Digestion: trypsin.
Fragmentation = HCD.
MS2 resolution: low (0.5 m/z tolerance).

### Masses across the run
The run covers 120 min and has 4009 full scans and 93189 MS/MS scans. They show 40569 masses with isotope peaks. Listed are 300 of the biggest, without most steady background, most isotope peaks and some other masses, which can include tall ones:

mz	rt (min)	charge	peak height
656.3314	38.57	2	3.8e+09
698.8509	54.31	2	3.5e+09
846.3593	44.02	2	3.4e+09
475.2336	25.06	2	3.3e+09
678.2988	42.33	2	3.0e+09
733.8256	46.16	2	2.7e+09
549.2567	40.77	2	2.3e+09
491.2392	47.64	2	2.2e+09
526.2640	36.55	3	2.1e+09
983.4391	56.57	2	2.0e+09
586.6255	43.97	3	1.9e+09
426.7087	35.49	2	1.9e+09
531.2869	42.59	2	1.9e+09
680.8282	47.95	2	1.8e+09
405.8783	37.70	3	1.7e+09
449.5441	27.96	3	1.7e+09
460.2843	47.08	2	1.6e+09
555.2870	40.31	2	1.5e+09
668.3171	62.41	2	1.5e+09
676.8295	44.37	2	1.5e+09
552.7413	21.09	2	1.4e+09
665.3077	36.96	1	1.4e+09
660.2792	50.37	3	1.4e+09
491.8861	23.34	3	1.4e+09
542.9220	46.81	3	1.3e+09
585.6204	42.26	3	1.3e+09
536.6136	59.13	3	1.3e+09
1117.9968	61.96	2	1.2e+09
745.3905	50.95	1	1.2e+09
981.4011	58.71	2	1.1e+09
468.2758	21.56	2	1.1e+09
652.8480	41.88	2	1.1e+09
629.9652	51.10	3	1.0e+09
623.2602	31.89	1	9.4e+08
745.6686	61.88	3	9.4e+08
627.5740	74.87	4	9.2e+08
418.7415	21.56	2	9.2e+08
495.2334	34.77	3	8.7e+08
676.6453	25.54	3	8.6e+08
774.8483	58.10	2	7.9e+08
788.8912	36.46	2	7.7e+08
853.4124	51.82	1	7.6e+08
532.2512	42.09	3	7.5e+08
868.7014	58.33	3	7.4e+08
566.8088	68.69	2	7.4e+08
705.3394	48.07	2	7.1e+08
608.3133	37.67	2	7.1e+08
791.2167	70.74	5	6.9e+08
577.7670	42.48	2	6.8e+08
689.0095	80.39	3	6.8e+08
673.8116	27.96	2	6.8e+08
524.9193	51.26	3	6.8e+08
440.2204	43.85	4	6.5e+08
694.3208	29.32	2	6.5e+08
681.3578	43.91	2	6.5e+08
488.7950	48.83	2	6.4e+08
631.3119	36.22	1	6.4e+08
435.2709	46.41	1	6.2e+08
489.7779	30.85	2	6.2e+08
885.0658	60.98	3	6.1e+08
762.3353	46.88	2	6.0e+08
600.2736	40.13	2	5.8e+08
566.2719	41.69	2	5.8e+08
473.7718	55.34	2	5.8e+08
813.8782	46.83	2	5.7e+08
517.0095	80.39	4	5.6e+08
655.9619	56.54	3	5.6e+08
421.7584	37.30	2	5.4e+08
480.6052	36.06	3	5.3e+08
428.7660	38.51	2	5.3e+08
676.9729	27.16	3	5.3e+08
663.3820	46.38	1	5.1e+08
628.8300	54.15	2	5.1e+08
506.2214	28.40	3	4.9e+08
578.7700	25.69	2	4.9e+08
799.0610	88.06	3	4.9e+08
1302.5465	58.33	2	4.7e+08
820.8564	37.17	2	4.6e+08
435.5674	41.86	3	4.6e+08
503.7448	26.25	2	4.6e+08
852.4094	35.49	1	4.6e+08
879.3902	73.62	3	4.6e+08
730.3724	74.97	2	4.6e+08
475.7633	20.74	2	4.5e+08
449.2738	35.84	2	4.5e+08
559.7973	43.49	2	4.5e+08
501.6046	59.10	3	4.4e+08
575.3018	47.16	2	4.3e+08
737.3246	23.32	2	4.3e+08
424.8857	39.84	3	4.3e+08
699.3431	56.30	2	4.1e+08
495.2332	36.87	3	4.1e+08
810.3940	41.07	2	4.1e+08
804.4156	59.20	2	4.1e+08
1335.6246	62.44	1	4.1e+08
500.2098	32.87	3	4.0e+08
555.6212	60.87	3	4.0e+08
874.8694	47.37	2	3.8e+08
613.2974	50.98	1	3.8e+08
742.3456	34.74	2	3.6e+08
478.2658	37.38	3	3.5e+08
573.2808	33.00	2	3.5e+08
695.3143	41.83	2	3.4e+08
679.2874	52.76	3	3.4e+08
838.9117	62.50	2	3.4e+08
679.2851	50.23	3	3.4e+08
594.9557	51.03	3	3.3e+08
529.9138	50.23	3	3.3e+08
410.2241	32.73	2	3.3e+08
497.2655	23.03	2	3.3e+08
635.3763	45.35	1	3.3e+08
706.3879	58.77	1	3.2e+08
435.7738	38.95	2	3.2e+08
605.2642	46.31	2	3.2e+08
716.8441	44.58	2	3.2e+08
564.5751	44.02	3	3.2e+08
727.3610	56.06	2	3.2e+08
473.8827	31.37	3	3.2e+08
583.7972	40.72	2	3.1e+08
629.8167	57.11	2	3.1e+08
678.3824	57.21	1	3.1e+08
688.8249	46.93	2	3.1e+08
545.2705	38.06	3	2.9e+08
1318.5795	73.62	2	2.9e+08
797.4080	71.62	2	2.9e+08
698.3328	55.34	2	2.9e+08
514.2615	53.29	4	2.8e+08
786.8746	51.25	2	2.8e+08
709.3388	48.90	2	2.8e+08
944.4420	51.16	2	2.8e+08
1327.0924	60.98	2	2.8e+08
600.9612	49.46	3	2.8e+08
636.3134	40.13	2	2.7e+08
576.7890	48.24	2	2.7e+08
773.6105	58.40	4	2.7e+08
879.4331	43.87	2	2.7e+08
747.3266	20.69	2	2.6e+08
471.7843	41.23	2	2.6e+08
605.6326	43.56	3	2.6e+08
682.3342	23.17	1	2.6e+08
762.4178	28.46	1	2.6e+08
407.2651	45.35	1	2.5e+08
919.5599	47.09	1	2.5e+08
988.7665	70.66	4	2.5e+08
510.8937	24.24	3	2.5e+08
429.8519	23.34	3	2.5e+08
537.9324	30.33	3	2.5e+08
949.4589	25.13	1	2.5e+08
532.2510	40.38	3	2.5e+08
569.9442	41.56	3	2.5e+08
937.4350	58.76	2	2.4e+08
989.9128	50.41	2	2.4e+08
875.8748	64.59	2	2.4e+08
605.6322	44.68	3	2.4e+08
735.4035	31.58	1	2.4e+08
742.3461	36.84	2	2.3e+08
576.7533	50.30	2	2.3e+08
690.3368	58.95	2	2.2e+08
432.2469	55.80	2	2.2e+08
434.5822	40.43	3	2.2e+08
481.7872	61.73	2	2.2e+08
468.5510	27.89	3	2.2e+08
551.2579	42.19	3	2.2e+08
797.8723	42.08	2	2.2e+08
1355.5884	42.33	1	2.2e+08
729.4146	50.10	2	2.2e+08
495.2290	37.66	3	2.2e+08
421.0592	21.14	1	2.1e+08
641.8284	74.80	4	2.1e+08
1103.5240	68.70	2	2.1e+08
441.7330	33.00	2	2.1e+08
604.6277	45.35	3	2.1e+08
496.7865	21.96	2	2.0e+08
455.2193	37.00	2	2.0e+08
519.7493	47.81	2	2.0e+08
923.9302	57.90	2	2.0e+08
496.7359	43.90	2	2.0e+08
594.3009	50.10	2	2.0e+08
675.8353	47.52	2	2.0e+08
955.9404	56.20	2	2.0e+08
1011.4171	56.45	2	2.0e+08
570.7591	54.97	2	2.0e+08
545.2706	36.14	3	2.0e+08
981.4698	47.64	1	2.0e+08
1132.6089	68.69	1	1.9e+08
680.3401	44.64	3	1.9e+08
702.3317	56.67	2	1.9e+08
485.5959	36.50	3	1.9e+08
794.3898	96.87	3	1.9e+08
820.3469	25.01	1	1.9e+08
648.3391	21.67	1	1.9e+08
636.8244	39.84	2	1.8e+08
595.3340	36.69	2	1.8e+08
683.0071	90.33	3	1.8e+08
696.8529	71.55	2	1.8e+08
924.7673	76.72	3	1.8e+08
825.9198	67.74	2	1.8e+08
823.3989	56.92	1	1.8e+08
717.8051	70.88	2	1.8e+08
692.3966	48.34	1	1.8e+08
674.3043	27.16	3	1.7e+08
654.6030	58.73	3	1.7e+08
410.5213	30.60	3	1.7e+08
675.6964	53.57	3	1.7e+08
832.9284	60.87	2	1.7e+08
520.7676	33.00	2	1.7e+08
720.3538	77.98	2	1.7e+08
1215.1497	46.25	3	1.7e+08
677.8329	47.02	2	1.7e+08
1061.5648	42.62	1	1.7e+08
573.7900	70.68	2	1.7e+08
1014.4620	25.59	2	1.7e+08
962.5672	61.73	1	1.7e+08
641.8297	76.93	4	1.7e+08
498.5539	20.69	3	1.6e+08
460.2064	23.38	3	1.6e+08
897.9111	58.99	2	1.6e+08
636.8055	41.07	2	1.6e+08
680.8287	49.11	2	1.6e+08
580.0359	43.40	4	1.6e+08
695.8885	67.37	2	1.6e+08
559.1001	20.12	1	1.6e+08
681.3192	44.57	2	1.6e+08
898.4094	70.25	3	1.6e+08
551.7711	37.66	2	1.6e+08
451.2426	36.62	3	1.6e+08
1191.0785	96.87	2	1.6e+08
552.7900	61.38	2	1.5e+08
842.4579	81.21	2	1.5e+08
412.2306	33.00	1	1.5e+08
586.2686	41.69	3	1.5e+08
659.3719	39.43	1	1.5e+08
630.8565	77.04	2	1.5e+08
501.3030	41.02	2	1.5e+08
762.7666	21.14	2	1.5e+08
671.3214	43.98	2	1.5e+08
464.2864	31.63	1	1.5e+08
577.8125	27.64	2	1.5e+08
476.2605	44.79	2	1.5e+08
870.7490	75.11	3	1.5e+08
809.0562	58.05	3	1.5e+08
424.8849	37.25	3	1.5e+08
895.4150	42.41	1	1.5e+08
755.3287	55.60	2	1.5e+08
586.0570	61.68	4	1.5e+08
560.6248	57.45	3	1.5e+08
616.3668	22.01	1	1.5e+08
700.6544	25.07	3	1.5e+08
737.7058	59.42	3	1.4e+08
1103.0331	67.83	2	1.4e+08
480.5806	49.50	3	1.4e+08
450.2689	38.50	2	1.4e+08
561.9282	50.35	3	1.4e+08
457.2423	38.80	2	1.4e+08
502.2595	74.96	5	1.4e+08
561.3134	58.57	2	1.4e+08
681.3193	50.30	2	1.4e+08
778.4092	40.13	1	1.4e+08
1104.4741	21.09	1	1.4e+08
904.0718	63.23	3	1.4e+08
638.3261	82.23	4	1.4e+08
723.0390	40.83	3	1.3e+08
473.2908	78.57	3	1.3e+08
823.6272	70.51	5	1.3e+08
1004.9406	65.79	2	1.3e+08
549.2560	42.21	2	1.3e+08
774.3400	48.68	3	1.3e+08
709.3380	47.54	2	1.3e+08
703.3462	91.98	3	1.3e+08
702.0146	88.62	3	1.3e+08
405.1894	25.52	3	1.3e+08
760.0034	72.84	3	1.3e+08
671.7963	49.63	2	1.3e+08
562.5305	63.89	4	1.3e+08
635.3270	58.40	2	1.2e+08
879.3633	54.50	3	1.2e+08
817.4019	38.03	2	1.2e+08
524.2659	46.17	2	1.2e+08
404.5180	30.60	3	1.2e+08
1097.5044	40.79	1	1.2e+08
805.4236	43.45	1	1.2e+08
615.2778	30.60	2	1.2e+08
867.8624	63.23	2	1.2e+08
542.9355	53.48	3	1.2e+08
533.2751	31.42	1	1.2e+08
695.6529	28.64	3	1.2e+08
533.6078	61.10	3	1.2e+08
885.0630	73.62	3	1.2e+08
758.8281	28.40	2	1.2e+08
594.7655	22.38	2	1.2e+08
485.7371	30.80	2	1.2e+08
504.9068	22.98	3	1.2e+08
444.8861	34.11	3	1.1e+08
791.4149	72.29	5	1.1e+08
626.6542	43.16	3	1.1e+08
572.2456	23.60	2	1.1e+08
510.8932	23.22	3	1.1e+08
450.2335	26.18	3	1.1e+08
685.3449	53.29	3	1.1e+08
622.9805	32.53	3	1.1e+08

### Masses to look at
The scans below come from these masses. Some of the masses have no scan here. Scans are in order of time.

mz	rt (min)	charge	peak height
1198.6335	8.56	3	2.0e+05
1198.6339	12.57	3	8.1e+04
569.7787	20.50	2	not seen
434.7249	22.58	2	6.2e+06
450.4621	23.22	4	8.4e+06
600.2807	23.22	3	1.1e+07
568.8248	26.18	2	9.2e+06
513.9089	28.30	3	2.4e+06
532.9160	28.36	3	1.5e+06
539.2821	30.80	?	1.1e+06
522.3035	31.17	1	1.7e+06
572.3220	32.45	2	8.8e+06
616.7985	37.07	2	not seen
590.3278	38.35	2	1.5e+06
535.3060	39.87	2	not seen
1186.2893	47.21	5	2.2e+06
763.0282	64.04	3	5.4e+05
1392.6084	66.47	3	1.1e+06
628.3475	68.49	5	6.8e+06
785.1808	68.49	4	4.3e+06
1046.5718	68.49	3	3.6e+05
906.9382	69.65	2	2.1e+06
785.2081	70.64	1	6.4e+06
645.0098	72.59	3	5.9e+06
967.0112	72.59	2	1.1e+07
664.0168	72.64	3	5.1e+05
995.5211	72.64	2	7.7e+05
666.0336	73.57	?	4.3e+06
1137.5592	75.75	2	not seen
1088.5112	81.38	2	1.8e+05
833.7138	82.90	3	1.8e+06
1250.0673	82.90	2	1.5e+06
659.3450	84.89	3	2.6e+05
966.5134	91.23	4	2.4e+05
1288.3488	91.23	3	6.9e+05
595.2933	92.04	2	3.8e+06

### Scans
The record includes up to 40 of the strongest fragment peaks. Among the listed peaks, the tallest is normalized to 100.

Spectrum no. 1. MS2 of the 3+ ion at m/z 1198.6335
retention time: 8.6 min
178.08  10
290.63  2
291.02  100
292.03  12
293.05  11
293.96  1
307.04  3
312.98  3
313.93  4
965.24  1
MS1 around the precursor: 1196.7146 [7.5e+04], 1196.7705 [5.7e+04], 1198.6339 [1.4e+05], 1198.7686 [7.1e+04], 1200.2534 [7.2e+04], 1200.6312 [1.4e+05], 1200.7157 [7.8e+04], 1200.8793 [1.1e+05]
Candidate: [+57.0215]-LVGAQVQHITFQHWLPKVLGEAGMKMLGEYR
Posterior probability: 5%
Next best: LVGAQVQHITFQHWLPKVLGEAGMKM[+57.0215]LGEYR (confidence 5%); LVGAQVQHITFQHWLPKVLGEAGM[+57.0215]KMLGEYR (confidence 5%); LVGAQVQH[+57.0215]ITFQHWLPKVLGEAGMKMLGEYR (confidence 5%)
Fragment matches, taking the likeliest candidate: nothing assigned

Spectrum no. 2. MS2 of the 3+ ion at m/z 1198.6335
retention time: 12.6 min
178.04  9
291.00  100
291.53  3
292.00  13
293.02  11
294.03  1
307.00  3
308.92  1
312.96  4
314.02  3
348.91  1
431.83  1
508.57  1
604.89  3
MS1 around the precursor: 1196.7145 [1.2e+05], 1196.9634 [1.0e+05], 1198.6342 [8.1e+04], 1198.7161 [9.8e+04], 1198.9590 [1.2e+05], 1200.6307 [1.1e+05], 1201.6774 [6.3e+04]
Candidate: LVGAQVQHITFQHWLPKVLGEAGM[+57.0215]KMLGEYR
Posterior probability: 5%
Next best: LVGAQVQHITFQHWLPKVLGEAGMKM[+57.0215]LGEYR (confidence 5%); [+57.0215]-LVGAQVQHITFQHWLPKVLGEAGMKMLGEYR (confidence 5%); LVGAQVQH[+57.0215]ITFQHWLPKVLGEAGMKMLGEYR (confidence 5%)
Fragment matches, taking the likeliest candidate: nothing assigned

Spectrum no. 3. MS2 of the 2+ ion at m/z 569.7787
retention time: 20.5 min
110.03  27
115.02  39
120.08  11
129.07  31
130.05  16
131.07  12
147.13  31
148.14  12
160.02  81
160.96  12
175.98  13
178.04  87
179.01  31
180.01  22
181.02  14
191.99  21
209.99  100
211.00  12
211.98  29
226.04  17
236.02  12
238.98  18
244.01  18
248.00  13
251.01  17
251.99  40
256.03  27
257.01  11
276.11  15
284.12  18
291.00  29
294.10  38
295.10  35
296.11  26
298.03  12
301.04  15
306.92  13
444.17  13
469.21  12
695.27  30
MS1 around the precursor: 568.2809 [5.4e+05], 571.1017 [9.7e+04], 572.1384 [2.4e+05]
Candidate: ENVTPEGQHK
Posterior probability: 99%
Fragment matches: 147.13 is y1 +K | 284.12 is y2 +H | 469.21 is y4 +GQ | 695.27 is y6 +PE | 244.01 is b2 +EN | 444.17 is b4 +VT | 129.07 is y1-H2O | 226.04 is b2-H2O | 110.03 is immonium H

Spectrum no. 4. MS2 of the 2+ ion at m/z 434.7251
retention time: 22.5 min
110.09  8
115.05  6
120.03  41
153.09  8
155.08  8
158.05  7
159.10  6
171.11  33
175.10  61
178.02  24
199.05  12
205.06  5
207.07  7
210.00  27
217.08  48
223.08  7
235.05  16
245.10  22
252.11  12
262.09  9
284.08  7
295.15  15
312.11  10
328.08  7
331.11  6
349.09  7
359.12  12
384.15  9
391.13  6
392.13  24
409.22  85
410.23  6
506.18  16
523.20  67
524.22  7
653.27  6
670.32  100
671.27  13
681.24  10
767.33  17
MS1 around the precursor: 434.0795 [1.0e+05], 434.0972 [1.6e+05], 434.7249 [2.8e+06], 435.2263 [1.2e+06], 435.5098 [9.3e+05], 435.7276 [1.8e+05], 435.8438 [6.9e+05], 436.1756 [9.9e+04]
Candidate: TPFNPHR
Posterior probability: 99%
Fragment matches: 175.10 is y1 +R | 312.11 is y2 +H | 409.22 is y3 +P | 523.20 is y4 +N | 262.09 is y4^2+ | 670.32 is y5 +F | 767.33 is y6 +P | 384.15 is y6^2+ | 199.05 is b2 +TP | 158.05 is y1-NH3 | 295.15 is y2-NH3 | 391.13 is y3-H2O | 392.13 is y3-NH3 | 506.18 is y4-NH3 | 653.27 is y5-NH3 | 328.08 is b3-H2O | 171.11 is a2 | 110.09 is immonium H | 120.03 is immonium F | 410.23 is y3 13C | 524.22 is y4 13C | 671.27 is y5 13C

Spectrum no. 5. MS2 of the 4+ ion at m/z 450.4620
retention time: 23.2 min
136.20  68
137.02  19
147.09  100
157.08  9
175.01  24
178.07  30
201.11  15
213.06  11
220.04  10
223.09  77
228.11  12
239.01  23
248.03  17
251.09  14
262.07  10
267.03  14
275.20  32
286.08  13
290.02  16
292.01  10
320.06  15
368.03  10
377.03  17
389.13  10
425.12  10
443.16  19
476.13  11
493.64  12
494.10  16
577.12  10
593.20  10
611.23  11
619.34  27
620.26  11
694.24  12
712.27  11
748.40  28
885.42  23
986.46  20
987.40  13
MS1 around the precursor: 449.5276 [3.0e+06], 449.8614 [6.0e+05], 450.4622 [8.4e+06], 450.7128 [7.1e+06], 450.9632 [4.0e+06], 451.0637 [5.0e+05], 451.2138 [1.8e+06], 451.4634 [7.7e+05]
Candidate: SSYSC[+57.0215]EVTHEGSTVKK
Posterior probability: 99%
Fragment matches: 147.09 is y1 +K | 275.20 is y2 +K | 619.34 is y6 | 748.40 is y7 +E | 885.42 is y8 +H | 443.16 is y8^2+ | 986.46 is y9 +T | 494.10 is y9^2+ | 175.01 is b2 +SS | 425.12 is b4 +YS | 157.08 is b2-H2O | 320.06 is b3-H2O | 136.20 is immonium Y | 620.26 is y6 13C | 987.40 is y9 13C

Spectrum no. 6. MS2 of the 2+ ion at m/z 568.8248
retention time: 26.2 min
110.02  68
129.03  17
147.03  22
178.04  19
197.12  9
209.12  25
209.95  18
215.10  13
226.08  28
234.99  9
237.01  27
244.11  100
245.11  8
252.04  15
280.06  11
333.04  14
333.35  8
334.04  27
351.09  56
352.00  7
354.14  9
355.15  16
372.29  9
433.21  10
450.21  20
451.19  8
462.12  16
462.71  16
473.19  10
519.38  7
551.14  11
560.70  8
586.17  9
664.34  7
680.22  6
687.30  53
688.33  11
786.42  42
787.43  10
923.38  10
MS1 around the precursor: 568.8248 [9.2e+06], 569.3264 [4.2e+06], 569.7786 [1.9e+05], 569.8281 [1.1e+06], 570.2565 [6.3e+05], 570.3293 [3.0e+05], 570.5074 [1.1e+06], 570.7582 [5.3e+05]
Candidate: VNHVTLTQPK
Posterior probability: 99%
Fragment matches: 147.03 is y1 +K | 244.11 is y2 +P | 372.29 is y3 +Q | 473.19 is y4 +T | 586.17 is y5 +L | 687.30 is y6 +T | 786.42 is y7 +V | 923.38 is y8 +H | 462.12 is y8^2+ | 519.38 is y9^2+ +N | 351.09 is b3 +VNH | 450.21 is b4 +V | 551.14 is b5 +T | 664.34 is b6 +L | 129.03 is y1-H2O | 226.08 is y2-H2O | 354.14 is y3-H2O | 355.15 is y3-NH3 | 197.12 is b2-NH3 | 333.04 is b3-H2O | 334.04 is b3-NH3 | 433.21 is b4-NH3 | 560.70 is prec-NH3^2+ | 110.02 is immonium H | 352.00 is b3 13C | 451.19 is b4 13C | 688.33 is y6 13C | 787.43 is y7 13C

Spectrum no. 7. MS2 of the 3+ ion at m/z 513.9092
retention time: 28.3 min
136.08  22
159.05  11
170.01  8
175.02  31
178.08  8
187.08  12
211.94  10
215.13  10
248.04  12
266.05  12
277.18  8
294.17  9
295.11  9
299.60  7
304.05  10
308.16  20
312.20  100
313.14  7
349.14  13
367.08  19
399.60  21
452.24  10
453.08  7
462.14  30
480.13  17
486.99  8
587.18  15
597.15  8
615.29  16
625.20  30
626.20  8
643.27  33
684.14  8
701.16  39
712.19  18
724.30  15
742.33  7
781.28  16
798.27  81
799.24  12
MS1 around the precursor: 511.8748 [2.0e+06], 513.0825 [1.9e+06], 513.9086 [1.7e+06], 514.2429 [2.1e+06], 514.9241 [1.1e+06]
Candidate: GAHTLYVPNC[+57.0215]DHR
Posterior probability: 99%
Fragment matches: 175.02 is y1 +R | 312.20 is y2 +H | 587.18 is y4 +C[+57.0215]D | 701.16 is y5 +N | 798.27 is y6 +P | 399.60 is y6^2+ | 266.05 is b3 +GAH | 367.08 is b4 +T | 480.13 is b5 +L | 643.27 is b6 +Y | 742.33 is b7 +V | 295.11 is y2-NH3 | 684.14 is y5-NH3 | 781.28 is y6-NH3 | 248.04 is b3-H2O | 349.14 is b4-H2O | 462.14 is b5-H2O | 625.20 is b6-H2O | 724.30 is b7-H2O | 452.24 is a5 | 136.08 is immonium Y | 626.20 is b6-H2O 13C | 799.24 is y6 13C

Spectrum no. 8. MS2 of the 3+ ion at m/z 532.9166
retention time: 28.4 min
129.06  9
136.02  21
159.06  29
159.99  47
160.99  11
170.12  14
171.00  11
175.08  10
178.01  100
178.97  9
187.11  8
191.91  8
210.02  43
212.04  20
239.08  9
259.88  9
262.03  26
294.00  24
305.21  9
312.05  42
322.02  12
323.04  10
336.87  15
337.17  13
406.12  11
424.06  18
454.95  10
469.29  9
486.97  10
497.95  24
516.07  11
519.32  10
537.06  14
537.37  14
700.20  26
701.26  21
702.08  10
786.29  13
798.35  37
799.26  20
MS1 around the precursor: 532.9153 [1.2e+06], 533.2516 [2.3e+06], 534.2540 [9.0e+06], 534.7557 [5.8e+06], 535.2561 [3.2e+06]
Compared with scan 7, the neutral mass is about 57.02 Da heavier. The peaks in common include that scan's y1, y2 and y6. Shifted by that mass: that scan's b4 to 424.06, b5 to 537.06, b6 to 700.20.
Candidate: GAH[+57.0215]TLYVPNC[+57.0215]DHR
Posterior probability: 75%
Next best: [+57.0215]-GAHTLYVPNC[+57.0215]DHR (confidence 10%)
Fragment matches, taking the likeliest candidate: 175.08 is y1 +R | 312.05 is y2 +H | 798.35 is y6 | 129.06 is b2 +GA | 424.06 is b4 +H[+57.0215]T | 537.06 is b5 +L | 700.20 is b6 +Y | 406.12 is b4-H2O | 136.02 is immonium Y

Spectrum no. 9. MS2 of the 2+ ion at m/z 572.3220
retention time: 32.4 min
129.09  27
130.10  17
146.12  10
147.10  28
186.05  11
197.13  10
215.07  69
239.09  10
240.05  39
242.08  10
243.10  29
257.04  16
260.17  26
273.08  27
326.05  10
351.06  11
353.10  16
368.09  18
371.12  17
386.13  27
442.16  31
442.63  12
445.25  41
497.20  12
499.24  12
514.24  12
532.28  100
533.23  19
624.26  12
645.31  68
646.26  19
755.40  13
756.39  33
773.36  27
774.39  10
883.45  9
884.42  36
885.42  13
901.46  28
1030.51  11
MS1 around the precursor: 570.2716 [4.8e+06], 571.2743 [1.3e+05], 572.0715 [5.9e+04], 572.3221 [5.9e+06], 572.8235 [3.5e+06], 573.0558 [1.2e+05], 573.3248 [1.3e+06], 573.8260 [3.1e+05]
Candidate: LEQQLSGQIK
Posterior probability: 99%
Fragment matches: 147.10 is y1 +K | 260.17 is y2 +I | 445.25 is y4 +GQ | 532.28 is y5 +S | 645.31 is y6 +L | 773.36 is y7 +Q | 901.46 is y8 +Q | 1030.51 is y9 +E | 243.10 is b2 +LE | 371.12 is b3 +Q | 499.24 is b4 +Q | 756.39 is b7 +LSG | 884.42 is b8 +Q | 129.09 is y1-H2O | 242.08 is y2-H2O | 514.24 is y5-H2O | 755.40 is y7-H2O | 883.45 is y8-H2O | 353.10 is b3-H2O | 215.07 is a2 | 533.23 is y5 13C | 646.26 is y6 13C | 774.39 is y7 13C | 885.42 is b8 13C

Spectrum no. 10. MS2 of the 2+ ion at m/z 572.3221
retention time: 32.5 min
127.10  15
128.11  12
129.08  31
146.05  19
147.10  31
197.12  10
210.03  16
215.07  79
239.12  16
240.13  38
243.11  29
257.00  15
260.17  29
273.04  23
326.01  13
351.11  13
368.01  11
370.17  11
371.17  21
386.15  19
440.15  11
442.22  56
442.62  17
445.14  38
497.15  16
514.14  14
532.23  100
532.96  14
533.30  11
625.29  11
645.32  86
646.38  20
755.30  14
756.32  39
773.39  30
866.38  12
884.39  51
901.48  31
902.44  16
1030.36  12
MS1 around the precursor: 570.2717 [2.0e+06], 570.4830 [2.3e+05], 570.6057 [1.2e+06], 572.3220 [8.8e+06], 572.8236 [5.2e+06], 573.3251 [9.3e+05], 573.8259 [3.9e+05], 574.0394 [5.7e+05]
Same precursor as scan 9 and at about the same time. The peaks in common include scan 9's y1, y2, y4, y5, y6, y7, y8 and y9.
Candidate: LEQQLSGQIK
Posterior probability: 99%
Fragment matches: 147.10 is y1 +K | 260.17 is y2 +I | 445.14 is y4 +GQ | 532.23 is y5 +S | 645.32 is y6 +L | 773.39 is y7 +Q | 901.48 is y8 +Q | 1030.36 is y9 +E | 243.11 is b2 +LE | 371.17 is b3 +Q | 756.32 is b7 | 884.39 is b8 +Q | 129.08 is y1-H2O | 370.17 is y3-H2O | 755.30 is y7-H2O | 866.38 is b8-H2O | 215.07 is a2 | 646.38 is y6 13C | 902.44 is y8 13C

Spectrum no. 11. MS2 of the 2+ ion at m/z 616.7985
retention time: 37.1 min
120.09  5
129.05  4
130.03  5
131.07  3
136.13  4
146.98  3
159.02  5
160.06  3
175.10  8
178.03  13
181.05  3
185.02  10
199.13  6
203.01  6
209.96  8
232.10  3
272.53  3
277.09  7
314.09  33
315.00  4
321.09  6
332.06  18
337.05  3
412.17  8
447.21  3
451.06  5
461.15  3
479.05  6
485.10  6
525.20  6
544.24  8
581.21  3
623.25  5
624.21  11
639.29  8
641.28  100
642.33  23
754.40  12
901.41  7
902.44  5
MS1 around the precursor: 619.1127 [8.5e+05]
Candidate: DSEFIPPSANR
Posterior probability: 99%
Fragment matches: 175.10 is y1 +R | 447.21 is y4 +SAN | 544.24 is y5 +P | 641.28 is y6 +P | 321.09 is y6^2+ | 754.40 is y7 +I | 901.41 is y8 +F | 203.01 is b2 +DS | 332.06 is b3 +E | 479.05 is b4 +F | 623.25 is y6-H2O | 624.21 is y6-NH3 | 185.02 is b2-H2O | 314.09 is b3-H2O | 461.15 is b4-H2O | 120.09 is immonium F | 642.33 is y6 13C | 902.44 is y8 13C

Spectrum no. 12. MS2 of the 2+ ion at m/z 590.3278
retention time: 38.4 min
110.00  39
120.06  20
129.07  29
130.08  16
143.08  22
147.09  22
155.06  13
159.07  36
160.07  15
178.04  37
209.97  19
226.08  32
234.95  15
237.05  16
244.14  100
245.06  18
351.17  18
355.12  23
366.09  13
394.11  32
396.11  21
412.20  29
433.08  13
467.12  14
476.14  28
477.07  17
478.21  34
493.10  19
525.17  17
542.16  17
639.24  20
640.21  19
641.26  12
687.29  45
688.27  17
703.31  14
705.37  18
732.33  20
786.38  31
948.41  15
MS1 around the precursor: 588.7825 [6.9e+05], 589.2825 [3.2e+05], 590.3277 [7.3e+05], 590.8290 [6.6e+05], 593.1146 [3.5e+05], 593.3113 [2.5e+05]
Compared with scan 6, the neutral mass is about 43.01 Da heavier. Recurring here: scan 6's y1, y2, y6 and y7. Shifted by that mass: that scan's b3 to 394.11, b4 to 493.10.
Candidate: [+43.0058]-VNHVTLTQPK
Posterior probability: 75%
Fragment matches: 147.09 is y1 +K | 244.14 is y2 +P | 687.29 is y6 | 786.38 is y7 +V | 143.08 is b1 +[+43.0058]-V | 394.11 is b3 +NH | 493.10 is b4 +V | 129.07 is y1-H2O | 226.08 is y2-H2O | 355.12 is y3-NH3 | 476.14 is b4-NH3 | 366.09 is a3 | 110.00 is immonium H | 688.27 is y6 13C

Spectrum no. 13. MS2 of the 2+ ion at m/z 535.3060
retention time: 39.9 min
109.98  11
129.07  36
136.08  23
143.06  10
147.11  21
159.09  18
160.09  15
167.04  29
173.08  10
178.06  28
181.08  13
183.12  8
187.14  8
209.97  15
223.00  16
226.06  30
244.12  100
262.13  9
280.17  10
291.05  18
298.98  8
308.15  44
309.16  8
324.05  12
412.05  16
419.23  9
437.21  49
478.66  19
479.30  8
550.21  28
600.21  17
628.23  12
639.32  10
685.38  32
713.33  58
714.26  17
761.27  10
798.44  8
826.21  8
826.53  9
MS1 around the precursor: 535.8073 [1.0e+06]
Candidate: IH[+57.0215]ELYLPK
Posterior probability: 75%
Fragment matches: 147.11 is y1 +K | 244.12 is y2 +P | 478.66 is y7^2+ | 308.15 is b2 +IH[+57.0215] | 437.21 is b3 +E | 550.21 is b4 +L | 713.33 is b5 +Y | 826.53 is b6 +L | 129.07 is y1-H2O | 226.06 is y2-H2O | 419.23 is b3-H2O | 280.17 is a2 | 798.44 is a6 | 136.08 is immonium Y | 714.26 is b5 13C

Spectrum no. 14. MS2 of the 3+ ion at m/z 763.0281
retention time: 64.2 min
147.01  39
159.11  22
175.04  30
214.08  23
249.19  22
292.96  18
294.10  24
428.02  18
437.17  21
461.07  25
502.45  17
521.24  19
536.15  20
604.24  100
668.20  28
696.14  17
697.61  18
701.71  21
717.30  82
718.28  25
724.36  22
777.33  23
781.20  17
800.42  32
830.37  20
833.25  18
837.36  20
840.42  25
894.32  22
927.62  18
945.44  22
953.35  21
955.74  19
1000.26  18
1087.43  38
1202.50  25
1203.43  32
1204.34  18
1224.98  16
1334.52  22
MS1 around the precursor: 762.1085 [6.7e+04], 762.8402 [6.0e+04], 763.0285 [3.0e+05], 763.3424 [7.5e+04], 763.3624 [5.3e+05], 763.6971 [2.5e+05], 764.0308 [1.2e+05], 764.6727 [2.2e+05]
Candidate: SSGGGENVHQDFQNLLSEVNR
Posterior probability: 90%
Fragment matches: 604.24 is y5 | 717.30 is y6 +L | 830.37 is y7 +L | 1334.52 is y11 | 668.20 is y11^2+ | 800.42 is y13^2+ +HQ | 953.35 is b10 | 1202.50 is y10-NH3 | 214.08 is b3-H2O | 833.25 is b16-H2O^2+ | 147.01 is a2 | 175.04 is y1 or b2 | 777.33 is b15-NH3^2+ or b15-H2O^2+ | 1000.26 is y17^2+ or b19^2+ | 718.28 is y6 13C

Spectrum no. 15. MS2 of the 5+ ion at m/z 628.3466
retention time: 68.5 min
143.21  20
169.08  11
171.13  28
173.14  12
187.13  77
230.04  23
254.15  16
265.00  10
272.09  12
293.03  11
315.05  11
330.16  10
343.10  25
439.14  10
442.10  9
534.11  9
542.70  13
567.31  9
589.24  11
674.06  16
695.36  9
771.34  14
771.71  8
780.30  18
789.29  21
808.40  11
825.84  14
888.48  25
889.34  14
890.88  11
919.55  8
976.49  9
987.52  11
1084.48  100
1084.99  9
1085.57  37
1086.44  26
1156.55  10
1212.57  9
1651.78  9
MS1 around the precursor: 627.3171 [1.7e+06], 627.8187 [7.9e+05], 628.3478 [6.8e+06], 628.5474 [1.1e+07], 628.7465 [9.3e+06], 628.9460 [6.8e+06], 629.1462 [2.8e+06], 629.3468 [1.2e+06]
Candidate: AVTLDGGLVYEAGLKPNNLKPVVAEFHGTK
Posterior probability: 90%
Fragment matches: 442.10 is y4 | 589.24 is y5 +F | 789.29 is y7 +AE | 888.48 is y8 +V | 987.52 is y9 +V | 1084.48 is y10 +P | 542.70 is y10^2+ | 1212.57 is y11 +K | 825.84 is y15^2+ | 674.06 is y19^3+ | 1156.55 is y21^2+ +YE | 771.71 is y21^3+ | 171.13 is b2 +AV | 272.09 is b3 +T | 230.04 is y2-H2O | 254.15 is b3-H2O | 808.40 is b9-H2O | 143.21 is a2 | 889.34 is y8 13C

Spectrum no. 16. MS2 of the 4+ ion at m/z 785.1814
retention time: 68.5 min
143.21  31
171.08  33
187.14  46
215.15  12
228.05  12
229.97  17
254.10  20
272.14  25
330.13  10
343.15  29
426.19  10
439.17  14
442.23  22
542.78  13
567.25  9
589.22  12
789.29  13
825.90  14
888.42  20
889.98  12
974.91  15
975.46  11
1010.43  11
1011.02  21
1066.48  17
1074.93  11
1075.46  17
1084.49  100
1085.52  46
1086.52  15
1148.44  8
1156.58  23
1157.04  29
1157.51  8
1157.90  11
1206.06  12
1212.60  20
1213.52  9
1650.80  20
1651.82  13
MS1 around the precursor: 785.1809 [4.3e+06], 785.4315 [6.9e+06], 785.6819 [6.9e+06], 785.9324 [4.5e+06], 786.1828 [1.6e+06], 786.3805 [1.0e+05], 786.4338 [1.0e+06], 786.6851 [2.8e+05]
Same neutral mass as scan 15, in a different charge state and at about the same time. Recurring here: scan 15's y5, y7, y8, y10, y10^2+, y11, y15^2+ and y21^2+.
Candidate: AVTLDGGLVYEAGLKPNNLKPVVAEFHGTK
Posterior probability: 99%
Fragment matches: 442.23 is y4 | 589.22 is y5 +F | 789.29 is y7 +AE | 888.42 is y8 +V | 1084.49 is y10 +PV | 542.78 is y10^2+ | 1212.60 is y11 +K | 1650.80 is y15 | 825.90 is y15^2+ | 889.98 is y16^2+ +K | 974.91 is y18^2+ +GL | 1011.02 is y19^2+ +A | 1075.46 is y20^2+ +E | 1157.04 is y21^2+ +Y | 1206.06 is y22^2+ +V | 171.08 is b2 +AV | 272.14 is b3 +T | 1066.48 is y10-H2O | 254.10 is b3-H2O | 143.21 is a2 | 1085.52 is y10 13C | 1213.52 is y11 13C | 1651.82 is y15 13C

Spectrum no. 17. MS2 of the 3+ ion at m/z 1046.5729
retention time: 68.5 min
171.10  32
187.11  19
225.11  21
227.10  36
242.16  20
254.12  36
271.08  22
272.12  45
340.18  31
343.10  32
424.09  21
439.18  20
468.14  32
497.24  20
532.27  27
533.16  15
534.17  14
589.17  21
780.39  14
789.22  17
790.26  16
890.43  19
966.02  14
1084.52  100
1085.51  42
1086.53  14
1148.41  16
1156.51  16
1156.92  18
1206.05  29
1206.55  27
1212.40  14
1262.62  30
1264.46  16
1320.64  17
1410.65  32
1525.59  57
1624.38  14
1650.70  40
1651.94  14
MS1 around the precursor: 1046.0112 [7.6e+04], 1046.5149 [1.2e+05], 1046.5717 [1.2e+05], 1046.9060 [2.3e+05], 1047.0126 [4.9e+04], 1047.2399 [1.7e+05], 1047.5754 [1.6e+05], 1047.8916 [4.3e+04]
Same neutral mass as scan 15, in a different charge state and at about the same time. The peaks in common include that scan's b2, b3, y5, y7, y10 and y21^2+.
Candidate: AVTLDGGLVYEAGLKPNNLKPVVAEFHGTK
Posterior probability: 90%
Fragment matches: 589.17 is y5 | 789.22 is y7 +AE | 1084.52 is y10 +PVV | 1650.70 is y15 | 890.43 is y16^2+ +K | 1156.92 is y21^2+ | 1206.05 is y22^2+ +V | 1262.62 is y23^2+ +L | 171.10 is b2 +AV | 272.12 is b3 +T | 424.09 is y4-H2O | 966.02 is y18-H2O^2+ | 254.12 is b3-H2O | 1085.51 is y10 13C

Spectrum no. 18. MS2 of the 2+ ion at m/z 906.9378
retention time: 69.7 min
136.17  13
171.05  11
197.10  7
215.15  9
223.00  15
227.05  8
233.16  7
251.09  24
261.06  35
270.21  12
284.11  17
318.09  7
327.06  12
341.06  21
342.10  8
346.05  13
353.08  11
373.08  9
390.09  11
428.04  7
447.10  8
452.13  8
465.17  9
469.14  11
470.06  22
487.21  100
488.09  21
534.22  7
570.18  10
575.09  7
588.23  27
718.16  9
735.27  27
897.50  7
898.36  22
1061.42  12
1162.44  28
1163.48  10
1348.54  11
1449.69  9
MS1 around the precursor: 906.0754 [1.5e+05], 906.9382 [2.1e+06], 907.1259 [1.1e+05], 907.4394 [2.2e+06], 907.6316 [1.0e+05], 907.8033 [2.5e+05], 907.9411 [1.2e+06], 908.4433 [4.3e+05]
Candidate: YSITSVTYYFTPENK
Posterior probability: 99%
Fragment matches: 261.06 is y2 +NK | 390.09 is y3 +E | 487.21 is y4 +P | 588.23 is y5 +T | 735.27 is y6 +F | 898.36 is y7 +Y | 1061.42 is y8 +Y | 1162.44 is y9 +T | 1348.54 is y11 +SV | 1449.69 is y12 +T | 251.09 is b2 +YS | 465.17 is b4 +IT | 373.08 is y3-NH3 | 469.14 is y4-H2O | 470.06 is y4-NH3 | 570.18 is y5-H2O | 233.16 is b2-H2O | 346.05 is b3-H2O | 447.10 is b4-H2O | 534.22 is b5-H2O | 897.50 is b8-H2O | 223.00 is a2 | 488.09 is y4 13C | 1163.48 is y9 13C

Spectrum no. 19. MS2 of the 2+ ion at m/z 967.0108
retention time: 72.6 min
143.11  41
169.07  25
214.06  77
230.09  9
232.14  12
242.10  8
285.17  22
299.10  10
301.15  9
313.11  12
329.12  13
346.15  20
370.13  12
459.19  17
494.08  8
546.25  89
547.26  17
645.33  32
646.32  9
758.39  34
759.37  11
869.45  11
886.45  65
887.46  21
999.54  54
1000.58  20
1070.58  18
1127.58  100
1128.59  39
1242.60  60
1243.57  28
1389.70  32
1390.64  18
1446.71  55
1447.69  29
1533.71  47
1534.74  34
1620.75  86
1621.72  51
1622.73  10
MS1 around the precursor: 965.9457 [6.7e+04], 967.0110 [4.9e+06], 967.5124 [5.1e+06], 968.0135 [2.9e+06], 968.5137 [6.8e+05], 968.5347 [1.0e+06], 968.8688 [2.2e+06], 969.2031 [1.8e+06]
Candidate: AAAVSSGFDGAIQLVSLNGR
Posterior probability: 99%
Fragment matches: 232.14 is y2 +GR | 346.15 is y3 +N | 459.19 is y4 +L | 546.25 is y5 +S | 645.33 is y6 +V | 758.39 is y7 +L | 886.45 is y8 +Q | 999.54 is y9 +I | 1070.58 is y10 +A | 1127.58 is y11 +G | 1242.60 is y12 +D | 1389.70 is y13 +F | 1446.71 is y14 +G | 1533.71 is y15 +S | 1620.75 is y16 +S | 143.11 is b2 +AA | 214.06 is b3 +A | 313.11 is b4 +V | 329.12 is y3-NH3 | 869.45 is y8-NH3 | 285.17 is a4 | 547.26 is y5 13C | 646.32 is y6 13C | 759.37 is y7 13C | 887.46 is y8 13C | 1000.58 is y9 13C | 1128.59 is y11 13C | 1243.57 is y12 13C | 1390.64 is y13 13C | 1447.69 is y14 13C | 1534.74 is y15 13C | 1621.72 is y16 13C

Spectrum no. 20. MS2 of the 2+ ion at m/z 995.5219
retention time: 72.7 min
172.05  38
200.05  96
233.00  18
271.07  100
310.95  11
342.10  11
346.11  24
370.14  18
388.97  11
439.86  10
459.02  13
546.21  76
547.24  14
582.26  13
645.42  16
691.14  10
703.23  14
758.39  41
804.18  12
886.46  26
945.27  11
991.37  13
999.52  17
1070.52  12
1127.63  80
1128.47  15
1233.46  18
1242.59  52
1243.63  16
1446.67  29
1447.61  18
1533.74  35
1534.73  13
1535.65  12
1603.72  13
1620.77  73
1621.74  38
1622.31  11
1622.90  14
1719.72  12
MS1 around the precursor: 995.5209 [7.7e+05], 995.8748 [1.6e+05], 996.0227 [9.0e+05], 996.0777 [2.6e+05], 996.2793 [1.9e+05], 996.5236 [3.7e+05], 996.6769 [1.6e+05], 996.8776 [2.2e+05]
Against scan 19, the neutral mass is about 57.02 Da heavier. Recurring here: that scan's y8, y9, y10, y11, y12, y14, y15 and y16. Moved by the same mass: that scan's b2 to 200.05, b3 to 271.07, b4 to 370.14.
Candidate: [+57.0215]-AAAVSSGFDGAIQLVSLNGR
Posterior probability: 65%
Fragment matches: 346.11 is y3 +NGR | 459.02 is y4 +L | 546.21 is y5 +S | 645.42 is y6 +V | 758.39 is y7 +L | 886.46 is y8 +Q | 999.52 is y9 +I | 1070.52 is y10 +A | 1127.63 is y11 +G | 1242.59 is y12 +D | 1446.67 is y14 +GF | 1533.74 is y15 +S | 1620.77 is y16 +S | 1719.72 is y17 +V | 200.05 is b2 +[+57.0215]-AA | 271.07 is b3 +A | 370.14 is b4 +V | 991.37 is b11 | 1603.72 is y16-NH3 | 172.05 is a2 | 342.10 is a4 | 547.24 is y5 13C | 1128.47 is y11 13C | 1243.63 is y12 13C | 1447.61 is y14 13C | 1534.73 is y15 13C | 1621.74 is y16 13C

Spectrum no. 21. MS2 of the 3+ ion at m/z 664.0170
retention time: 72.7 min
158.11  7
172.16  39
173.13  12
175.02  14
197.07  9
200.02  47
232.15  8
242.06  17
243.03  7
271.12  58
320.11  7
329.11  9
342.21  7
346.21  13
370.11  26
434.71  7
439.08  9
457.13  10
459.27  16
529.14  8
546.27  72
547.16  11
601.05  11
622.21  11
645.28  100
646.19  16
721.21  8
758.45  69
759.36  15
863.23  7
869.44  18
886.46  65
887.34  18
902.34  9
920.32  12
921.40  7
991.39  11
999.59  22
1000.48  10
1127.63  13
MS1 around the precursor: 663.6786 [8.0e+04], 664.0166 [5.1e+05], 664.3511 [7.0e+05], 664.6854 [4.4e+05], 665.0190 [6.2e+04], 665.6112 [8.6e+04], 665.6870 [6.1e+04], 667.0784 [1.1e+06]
Relative to scan 19, this peptide measures about 57.02 Da heavier. Recurring here: scan 19's y3, y4, y5, y6, y7, y8, y9 and y11. Shifted by that mass: scan 19's b2 to 200.02, b3 to 271.12, b4 to 370.11.
Candidate: [+57.0215]-AAAVSSGFDGAIQLVSLNGR
Posterior probability: 70%
Fragment matches: 175.02 is y1 +R | 232.15 is y2 +G | 346.21 is y3 +N | 459.27 is y4 +L | 546.27 is y5 +S | 645.28 is y6 +V | 758.45 is y7 +L | 886.46 is y8 +Q | 999.59 is y9 +I | 1127.63 is y11 +GA | 622.21 is y12^2+ +D | 200.02 is b2 +[+57.0215]-AA | 271.12 is b3 +A | 370.11 is b4 +V | 457.13 is b5 +S | 863.23 is b9 | 920.32 is b10 +G | 991.39 is b11 +A | 158.11 is y1-NH3 | 329.11 is y3-NH3 | 529.14 is y5-NH3 | 869.44 is y8-NH3 | 434.71 is y8-H2O^2+ | 902.34 is b10-H2O | 172.16 is a2 | 342.21 is a4 | 547.16 is y5 13C | 646.19 is y6 13C | 759.36 is y7 13C | 887.34 is y8 13C | 921.40 is b10 13C | 1000.48 is y9 13C

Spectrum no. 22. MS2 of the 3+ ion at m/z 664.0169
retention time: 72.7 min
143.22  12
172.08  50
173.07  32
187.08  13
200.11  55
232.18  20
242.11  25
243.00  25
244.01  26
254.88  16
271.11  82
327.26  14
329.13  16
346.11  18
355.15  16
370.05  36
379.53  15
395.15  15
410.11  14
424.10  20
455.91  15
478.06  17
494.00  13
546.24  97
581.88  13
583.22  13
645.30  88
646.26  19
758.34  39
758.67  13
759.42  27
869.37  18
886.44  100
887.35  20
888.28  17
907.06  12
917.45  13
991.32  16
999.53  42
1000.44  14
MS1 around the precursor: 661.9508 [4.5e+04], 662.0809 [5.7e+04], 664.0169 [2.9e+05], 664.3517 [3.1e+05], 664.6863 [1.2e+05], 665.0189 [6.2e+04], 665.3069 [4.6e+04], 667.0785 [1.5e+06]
Against scan 19, the neutral mass is about 57.02 Da heavier. The peaks in common include that scan's y2, y3, y5, y6, y7, y8 and y9. Shifted by that mass: that scan's b2 to 200.11, b3 to 271.11, b4 to 370.05.
Candidate: [+57.0215]-AAAVSSGFDGAIQLVSLNGR
Posterior probability: 70%
Fragment matches: 232.18 is y2 +GR | 346.11 is y3 +N | 546.24 is y5 +SL | 645.30 is y6 +V | 758.34 is y7 +L | 886.44 is y8 +Q | 999.53 is y9 +I | 200.11 is b2 +[+57.0215]-AA | 271.11 is b3 +A | 370.05 is b4 +V | 991.32 is b11 | 329.13 is y3-NH3 | 869.37 is y8-NH3 | 583.22 is b7-H2O | 172.08 is a2 | 646.26 is y6 13C | 887.35 is y8 13C | 1000.44 is y9 13C

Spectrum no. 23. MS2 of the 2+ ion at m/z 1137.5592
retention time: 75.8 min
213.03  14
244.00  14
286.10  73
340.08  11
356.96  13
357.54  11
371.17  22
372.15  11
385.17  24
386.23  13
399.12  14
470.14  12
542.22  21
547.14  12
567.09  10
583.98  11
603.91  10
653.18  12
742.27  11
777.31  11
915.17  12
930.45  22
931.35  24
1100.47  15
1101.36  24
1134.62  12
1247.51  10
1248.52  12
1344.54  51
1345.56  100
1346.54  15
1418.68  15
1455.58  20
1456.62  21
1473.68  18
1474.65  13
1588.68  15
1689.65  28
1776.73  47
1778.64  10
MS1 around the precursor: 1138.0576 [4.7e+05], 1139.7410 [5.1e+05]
Candidate: IGDLVSTDQ[+0.9840]PFGLSTAEYGFR
Posterior probability: 65%
Next best: IGDLVSTDQPFGLSTAEYGFR as its M+1 isotope (confidence 25%)
Fragment matches, taking the likeliest candidate: 542.22 is y4 | 742.27 is y6 +AE | 1100.47 is y10 | 1247.51 is y11 +F | 1344.54 is y12 +P | 1473.68 is y13 +Q[+0.9840] | 1588.68 is y14 +D | 1689.65 is y15 +T | 1776.73 is y16 +S | 286.10 is b3 +IGD | 399.12 is b4 +L | 653.18 is y5-H2O | 1455.58 is y13-H2O | 1456.62 is y13-NH3 | 371.17 is a4 | 470.14 is a5 | 930.45 is y8 or b9 | 1474.65 is y13 13C

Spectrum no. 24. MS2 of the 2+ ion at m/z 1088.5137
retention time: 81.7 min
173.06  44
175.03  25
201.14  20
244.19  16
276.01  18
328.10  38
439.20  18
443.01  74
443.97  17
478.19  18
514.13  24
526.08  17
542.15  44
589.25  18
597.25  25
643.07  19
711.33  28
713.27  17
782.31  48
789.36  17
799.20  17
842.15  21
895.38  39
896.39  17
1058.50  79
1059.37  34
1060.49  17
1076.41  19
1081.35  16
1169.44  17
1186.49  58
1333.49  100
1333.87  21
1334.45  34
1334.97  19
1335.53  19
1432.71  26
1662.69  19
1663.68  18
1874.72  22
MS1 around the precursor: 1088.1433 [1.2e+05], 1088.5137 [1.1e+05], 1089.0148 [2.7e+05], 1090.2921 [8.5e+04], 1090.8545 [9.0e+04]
Candidate: SLTPDDDVFQYLANTYASR
Posterior probability: 99%
Fragment matches: 175.03 is y1 +R | 597.25 is y5 | 711.33 is y6 +N | 782.31 is y7 +A | 895.38 is y8 +L | 1058.50 is y9 +Y | 1186.49 is y10 +Q | 1333.49 is y11 +F | 1432.71 is y12 +V | 1662.69 is y14 +DD | 1874.72 is y16 +PD | 201.14 is b2 +SL | 514.13 is b5 +TPD | 478.19 is y4-H2O | 1169.44 is y10-NH3 | 173.06 is a2 | 896.39 is y8 13C | 1059.37 is y9 13C

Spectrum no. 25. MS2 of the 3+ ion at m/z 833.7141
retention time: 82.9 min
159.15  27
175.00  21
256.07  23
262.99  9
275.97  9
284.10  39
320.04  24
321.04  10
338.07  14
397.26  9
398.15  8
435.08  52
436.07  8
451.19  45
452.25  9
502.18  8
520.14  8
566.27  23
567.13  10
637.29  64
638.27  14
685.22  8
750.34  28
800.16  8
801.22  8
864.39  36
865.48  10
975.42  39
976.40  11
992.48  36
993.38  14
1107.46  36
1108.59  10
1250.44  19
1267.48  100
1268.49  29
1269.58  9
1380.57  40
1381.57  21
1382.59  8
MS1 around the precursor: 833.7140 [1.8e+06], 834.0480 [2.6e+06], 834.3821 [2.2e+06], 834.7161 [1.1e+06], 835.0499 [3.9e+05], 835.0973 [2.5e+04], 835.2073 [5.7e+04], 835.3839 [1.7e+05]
Candidate: DGFDISSNPWIC[+57.0215]DQNLADLYR
Posterior probability: 99%
Fragment matches: 175.00 is y1 +R | 338.07 is y2 +Y | 451.19 is y3 +L | 566.27 is y4 +D | 284.10 is y4^2+ | 637.29 is y5 +A | 750.34 is y6 +L | 864.39 is y7 +N | 992.48 is y8 +Q | 1107.46 is y9 +D | 1267.48 is y10 +C[+57.0215] | 1380.57 is y11 +I | 320.04 is b3 +DGF | 435.08 is b4 +D | 975.42 is y8-NH3 | 1250.44 is y10-NH3 | 520.14 is a5 | 159.15 is immonium W | 436.07 is b4 13C | 452.25 is y3 13C | 567.13 is y4 13C | 638.27 is y5 13C | 865.48 is y7 13C | 993.38 is y8 13C | 1108.59 is y9 13C | 1268.49 is y10 13C | 1381.57 is y11 13C

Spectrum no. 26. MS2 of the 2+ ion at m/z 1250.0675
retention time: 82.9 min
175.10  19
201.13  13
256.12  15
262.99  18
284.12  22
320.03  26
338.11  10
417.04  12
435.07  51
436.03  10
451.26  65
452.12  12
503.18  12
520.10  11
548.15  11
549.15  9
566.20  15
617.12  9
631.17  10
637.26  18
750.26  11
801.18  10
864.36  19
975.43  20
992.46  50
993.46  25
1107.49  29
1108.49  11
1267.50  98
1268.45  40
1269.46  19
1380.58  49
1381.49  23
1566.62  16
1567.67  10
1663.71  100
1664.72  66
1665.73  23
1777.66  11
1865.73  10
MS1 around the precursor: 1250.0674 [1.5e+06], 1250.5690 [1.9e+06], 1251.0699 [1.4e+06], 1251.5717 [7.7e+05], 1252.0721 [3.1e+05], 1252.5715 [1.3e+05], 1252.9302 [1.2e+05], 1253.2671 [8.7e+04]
The same neutral mass as scan 25, in a different charge state and at about the same time. Recurring here: that scan's y4, y5, y6, y7, y8, y9, y10 and y11.
Candidate: DGFDISSNPWIC[+57.0215]DQNLADLYR
Posterior probability: 99%
Fragment matches: 175.10 is y1 +R | 338.11 is y2 +Y | 451.26 is y3 +L | 566.20 is y4 +D | 637.26 is y5 +A | 750.26 is y6 +L | 864.36 is y7 +N | 992.46 is y8 +Q | 1107.49 is y9 +D | 1267.50 is y10 +C[+57.0215] | 1380.58 is y11 +I | 1566.62 is y12 +W | 1663.71 is y13 +P | 1777.66 is y14 +N | 320.03 is b3 +DGF | 435.07 is b4 +D | 548.15 is b5 +I | 975.43 is y8-NH3 | 417.04 is b4-H2O | 617.12 is b6-H2O | 520.10 is a5 | 436.03 is b4 13C | 452.12 is y3 13C | 993.46 is y8 13C | 1108.49 is y9 13C | 1268.45 is y10 13C | 1381.49 is y11 13C | 1567.67 is y12 13C | 1664.72 is y13 13C

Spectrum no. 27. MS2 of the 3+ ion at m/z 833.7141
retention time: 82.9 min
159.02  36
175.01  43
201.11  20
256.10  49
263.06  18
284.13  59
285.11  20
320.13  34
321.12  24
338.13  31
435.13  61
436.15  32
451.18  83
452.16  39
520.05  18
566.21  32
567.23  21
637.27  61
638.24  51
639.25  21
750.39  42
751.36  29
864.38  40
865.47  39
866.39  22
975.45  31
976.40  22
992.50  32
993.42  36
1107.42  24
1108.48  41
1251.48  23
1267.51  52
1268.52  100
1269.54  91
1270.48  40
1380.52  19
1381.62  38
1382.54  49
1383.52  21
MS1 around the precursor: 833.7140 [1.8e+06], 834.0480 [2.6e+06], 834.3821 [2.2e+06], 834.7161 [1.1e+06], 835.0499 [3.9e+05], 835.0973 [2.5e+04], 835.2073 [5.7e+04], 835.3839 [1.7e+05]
Same precursor as scan 25 and at about the same time. The peaks in common include scan 25's y4, y5, y6, y7, y8, y9, y10 and y11.
Candidate: DGFDISSNPWIC[+57.0215]DQNLADLYR
Posterior probability: 99%
Fragment matches: 175.01 is y1 +R | 338.13 is y2 +Y | 451.18 is y3 +L | 566.21 is y4 +D | 637.27 is y5 +A | 750.39 is y6 +L | 864.38 is y7 +N | 992.50 is y8 +Q | 1107.42 is y9 +D | 1267.51 is y10 +C[+57.0215] | 1380.52 is y11 +I | 435.13 is b4 | 975.45 is y8-NH3 | 320.13 is b3 or y2-H2O | 159.02 is immonium W

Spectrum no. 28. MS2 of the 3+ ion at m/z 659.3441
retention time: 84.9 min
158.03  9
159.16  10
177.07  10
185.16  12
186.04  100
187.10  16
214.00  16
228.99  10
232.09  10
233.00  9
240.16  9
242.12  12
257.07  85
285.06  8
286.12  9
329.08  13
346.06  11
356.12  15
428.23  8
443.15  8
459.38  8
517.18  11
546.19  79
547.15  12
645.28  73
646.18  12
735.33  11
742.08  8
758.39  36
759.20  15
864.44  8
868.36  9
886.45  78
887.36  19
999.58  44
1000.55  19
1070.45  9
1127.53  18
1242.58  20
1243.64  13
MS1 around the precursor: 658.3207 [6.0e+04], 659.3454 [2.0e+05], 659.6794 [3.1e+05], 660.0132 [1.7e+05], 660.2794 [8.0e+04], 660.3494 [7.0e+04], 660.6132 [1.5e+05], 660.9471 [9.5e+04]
Against scan 19, this peptide measures about 43.00 Da heavier. Shared peaks include that scan's y5, y6, y7, y8, y9, y10, y11 and y12. Moved by the same mass: that scan's b2 to 186.04, b3 to 257.07, b4 to 356.12.
Candidate: [+43.0058]-AAAVSSGFDGAIQLVSLNGR
Posterior probability: 85%
Fragment matches: 232.09 is y2 +GR | 346.06 is y3 +N | 546.19 is y5 +SL | 645.28 is y6 +V | 758.39 is y7 +L | 886.45 is y8 +Q | 999.58 is y9 +I | 1070.45 is y10 +A | 1127.53 is y11 +G | 1242.58 is y12 +D | 186.04 is b2 +[+43.0058]-AA | 257.07 is b3 +A | 356.12 is b4 +V | 443.15 is b5 +S | 214.00 is y2-H2O | 329.08 is y3-NH3 | 868.36 is y8-H2O | 228.99 is a3 | 158.03 is a2 or y1-NH3 | 547.15 is y5 13C | 646.18 is y6 13C | 759.20 is y7 13C | 887.36 is y8 13C | 1000.55 is y9 13C | 1243.64 is y12 13C

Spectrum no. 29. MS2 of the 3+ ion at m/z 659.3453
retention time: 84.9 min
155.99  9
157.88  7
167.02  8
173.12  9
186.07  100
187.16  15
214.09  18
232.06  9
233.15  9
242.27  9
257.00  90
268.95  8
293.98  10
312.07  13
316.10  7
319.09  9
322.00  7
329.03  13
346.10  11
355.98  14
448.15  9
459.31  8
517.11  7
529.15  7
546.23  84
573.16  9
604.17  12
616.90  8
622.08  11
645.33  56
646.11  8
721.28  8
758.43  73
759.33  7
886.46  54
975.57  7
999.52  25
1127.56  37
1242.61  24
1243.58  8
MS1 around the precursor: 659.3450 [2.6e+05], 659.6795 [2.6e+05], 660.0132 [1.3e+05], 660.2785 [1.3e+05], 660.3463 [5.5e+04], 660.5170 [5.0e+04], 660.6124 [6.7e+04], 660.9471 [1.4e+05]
Same precursor as scan 28 and at about the same time. Shared peaks include scan 28's y3, y5, y6, y7, y8, y9, y11 and y12.
Candidate: [+43.0058]-AAAVSSGFDGAIQLVSLNGR
Posterior probability: 85%
Fragment matches: 232.06 is y2 +GR | 346.10 is y3 +N | 459.31 is y4 +L | 546.23 is y5 +S | 645.33 is y6 +V | 758.43 is y7 +L | 886.46 is y8 +Q | 999.52 is y9 +I | 1127.56 is y11 +GA | 1242.61 is y12 +D | 622.08 is y12^2+ | 186.07 is b2 +[+43.0058]-AA | 257.00 is b3 +A | 355.98 is b4 +V | 214.09 is y2-H2O | 329.03 is y3-NH3 | 529.15 is y5-NH3 | 1243.58 is y12 13C

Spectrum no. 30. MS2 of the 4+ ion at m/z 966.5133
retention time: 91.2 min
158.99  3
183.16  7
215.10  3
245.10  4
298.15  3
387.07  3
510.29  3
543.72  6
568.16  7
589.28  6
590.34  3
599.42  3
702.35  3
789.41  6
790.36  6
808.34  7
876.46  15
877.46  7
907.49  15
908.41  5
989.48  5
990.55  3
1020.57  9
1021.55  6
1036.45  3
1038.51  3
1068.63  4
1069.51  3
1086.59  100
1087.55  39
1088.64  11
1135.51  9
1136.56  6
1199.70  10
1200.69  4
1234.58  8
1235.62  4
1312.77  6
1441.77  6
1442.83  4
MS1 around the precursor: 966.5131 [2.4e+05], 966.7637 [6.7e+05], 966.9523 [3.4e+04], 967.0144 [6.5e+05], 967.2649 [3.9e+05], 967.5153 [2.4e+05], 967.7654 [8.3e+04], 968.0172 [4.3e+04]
Candidate: VSQVVHSAVLDVDEEGTEGAAATGVEIIPLSSLTTIVR
Posterior probability: 90%
Fragment matches: 387.07 is y3 +IVR | 589.28 is y5 +TT | 702.35 is y6 +L | 789.41 is y7 +S | 876.46 is y8 +S | 989.48 is y9 +L | 1086.59 is y10 +P | 543.72 is y10^2+ | 1199.70 is y11 +I | 1312.77 is y12 +I | 1441.77 is y13 +E | 808.34 is b8 | 907.49 is b9 +V | 1020.57 is b10 +L | 1135.51 is b11 +D | 568.16 is b11^2+ | 1234.58 is b12 +V | 1068.63 is y10-H2O | 298.15 is b3-NH3 | 1038.51 is b21-H2O^2+ | 158.99 is a2 | 590.34 is y5 13C | 877.46 is y8 13C | 908.41 is b9 13C | 990.55 is y9 13C | 1021.55 is b10 13C | 1087.55 is y10 13C | 1136.56 is b11 13C | 1200.69 is y11 13C | 1235.62 is b12 13C | 1442.83 is y13 13C

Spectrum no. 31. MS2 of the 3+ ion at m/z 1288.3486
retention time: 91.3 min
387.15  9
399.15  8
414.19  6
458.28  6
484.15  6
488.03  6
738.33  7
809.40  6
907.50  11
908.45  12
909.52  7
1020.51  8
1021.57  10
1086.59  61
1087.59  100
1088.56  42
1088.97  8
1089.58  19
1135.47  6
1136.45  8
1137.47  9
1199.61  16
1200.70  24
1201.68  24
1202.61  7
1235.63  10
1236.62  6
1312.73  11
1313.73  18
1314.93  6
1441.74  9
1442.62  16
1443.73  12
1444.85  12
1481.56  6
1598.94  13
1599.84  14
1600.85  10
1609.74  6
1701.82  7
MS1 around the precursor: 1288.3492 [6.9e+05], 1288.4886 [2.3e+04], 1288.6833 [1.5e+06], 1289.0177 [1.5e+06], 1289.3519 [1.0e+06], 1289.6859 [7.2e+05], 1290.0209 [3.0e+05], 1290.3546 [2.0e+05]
The same neutral mass as scan 30, in a different charge state and at about the same time. The peaks in common include that scan's b9, b10, b11, y3, y10, y11, y12 and y13.
Candidate: VSQVVHSAVLDVDEEGTEGAAATGVEIIPLSSLTTIVR
Posterior probability: 90%
Fragment matches: 387.15 is y3 +IVR | 1086.59 is y10 | 1199.61 is y11 +I | 1312.73 is y12 +I | 1441.74 is y13 +E | 414.19 is b4 | 907.50 is b9 | 1020.51 is b10 +L | 1135.47 is b11 +D

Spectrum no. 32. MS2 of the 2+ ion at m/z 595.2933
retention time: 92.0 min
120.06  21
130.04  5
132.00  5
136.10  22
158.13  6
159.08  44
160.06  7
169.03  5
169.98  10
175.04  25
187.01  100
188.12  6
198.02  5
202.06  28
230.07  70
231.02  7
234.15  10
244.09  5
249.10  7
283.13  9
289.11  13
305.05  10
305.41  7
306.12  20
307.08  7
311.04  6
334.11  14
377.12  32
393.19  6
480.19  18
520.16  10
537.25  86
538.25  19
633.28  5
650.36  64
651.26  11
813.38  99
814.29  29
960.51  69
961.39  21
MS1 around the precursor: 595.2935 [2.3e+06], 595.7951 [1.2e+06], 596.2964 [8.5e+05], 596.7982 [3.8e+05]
Candidate: [+43.0058]-WFYIGSAFR
Posterior probability: 90%
Fragment matches: 175.04 is y1 +R | 393.19 is y3 +AF | 480.19 is y4 +S | 537.25 is y5 +G | 650.36 is y6 +I | 813.38 is y7 +Y | 960.51 is y8 +F | 230.07 is b1 +[+43.0058]-W | 377.12 is b2 +F | 158.13 is y1-NH3 | 305.05 is y2-NH3 | 520.16 is y5-NH3 | 633.28 is y6-NH3 | 202.06 is a1 | 120.06 is immonium F | 136.10 is immonium Y | 159.08 is immonium W | 538.25 is y5 13C | 651.26 is y6 13C | 814.29 is y7 13C | 961.39 is y8 13C

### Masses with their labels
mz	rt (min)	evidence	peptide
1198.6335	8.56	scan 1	[+57.0215]-LVGAQVQHITFQHWLPKVLGEAGMKMLGEYR (only a guess)
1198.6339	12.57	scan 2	LVGAQVQHITFQHWLPKVLGEAGM[+57.0215]KMLGEYR (only a guess)
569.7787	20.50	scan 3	ENVTPEGQHK
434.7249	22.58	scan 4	TPFNPHR
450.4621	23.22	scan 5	SSYSC[+57.0215]EVTHEGSTVKK
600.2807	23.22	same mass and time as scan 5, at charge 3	SSYSC[+57.0215]EVTHEGSTVKK
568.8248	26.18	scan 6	VNHVTLTQPK
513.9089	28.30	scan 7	GAHTLYVPNC[+57.0215]DHR
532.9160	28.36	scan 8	GAH[+57.0215]TLYVPNC[+57.0215]DHR (site uncertain)
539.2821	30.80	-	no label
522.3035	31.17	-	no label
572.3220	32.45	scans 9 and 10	LEQQLSGQIK
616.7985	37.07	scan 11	DSEFIPPSANR
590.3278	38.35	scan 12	[+43.0058]-VNHVTLTQPK (uncertain)
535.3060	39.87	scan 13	IH[+57.0215]ELYLPK (uncertain)
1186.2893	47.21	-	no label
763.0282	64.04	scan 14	SSGGGENVHQDFQNLLSEVNR
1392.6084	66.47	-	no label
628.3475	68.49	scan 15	AVTLDGGLVYEAGLKPNNLKPVVAEFHGTK
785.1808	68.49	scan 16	AVTLDGGLVYEAGLKPNNLKPVVAEFHGTK
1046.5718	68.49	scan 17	AVTLDGGLVYEAGLKPNNLKPVVAEFHGTK
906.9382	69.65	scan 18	YSITSVTYYFTPENK
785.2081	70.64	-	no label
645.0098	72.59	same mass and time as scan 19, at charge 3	AAAVSSGFDGAIQLVSLNGR
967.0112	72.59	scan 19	AAAVSSGFDGAIQLVSLNGR
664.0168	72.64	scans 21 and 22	[+57.0215]-AAAVSSGFDGAIQLVSLNGR (uncertain)
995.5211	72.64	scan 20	[+57.0215]-AAAVSSGFDGAIQLVSLNGR (uncertain)
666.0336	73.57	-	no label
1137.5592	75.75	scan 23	IGDLVSTDQ[+0.9840]PFGLSTAEYGFR (uncertain)
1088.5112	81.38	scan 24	SLTPDDDVFQYLANTYASR
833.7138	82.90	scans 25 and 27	DGFDISSNPWIC[+57.0215]DQNLADLYR
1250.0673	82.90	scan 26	DGFDISSNPWIC[+57.0215]DQNLADLYR
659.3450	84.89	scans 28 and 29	[+43.0058]-AAAVSSGFDGAIQLVSLNGR
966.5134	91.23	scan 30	VSQVVHSAVLDVDEEGTEGAAATGVEIIPLSSLTTIVR
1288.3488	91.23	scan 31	VSQVVHSAVLDVDEEGTEGAAATGVEIIPLSSLTTIVR
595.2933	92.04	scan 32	[+43.0058]-WFYIGSAFR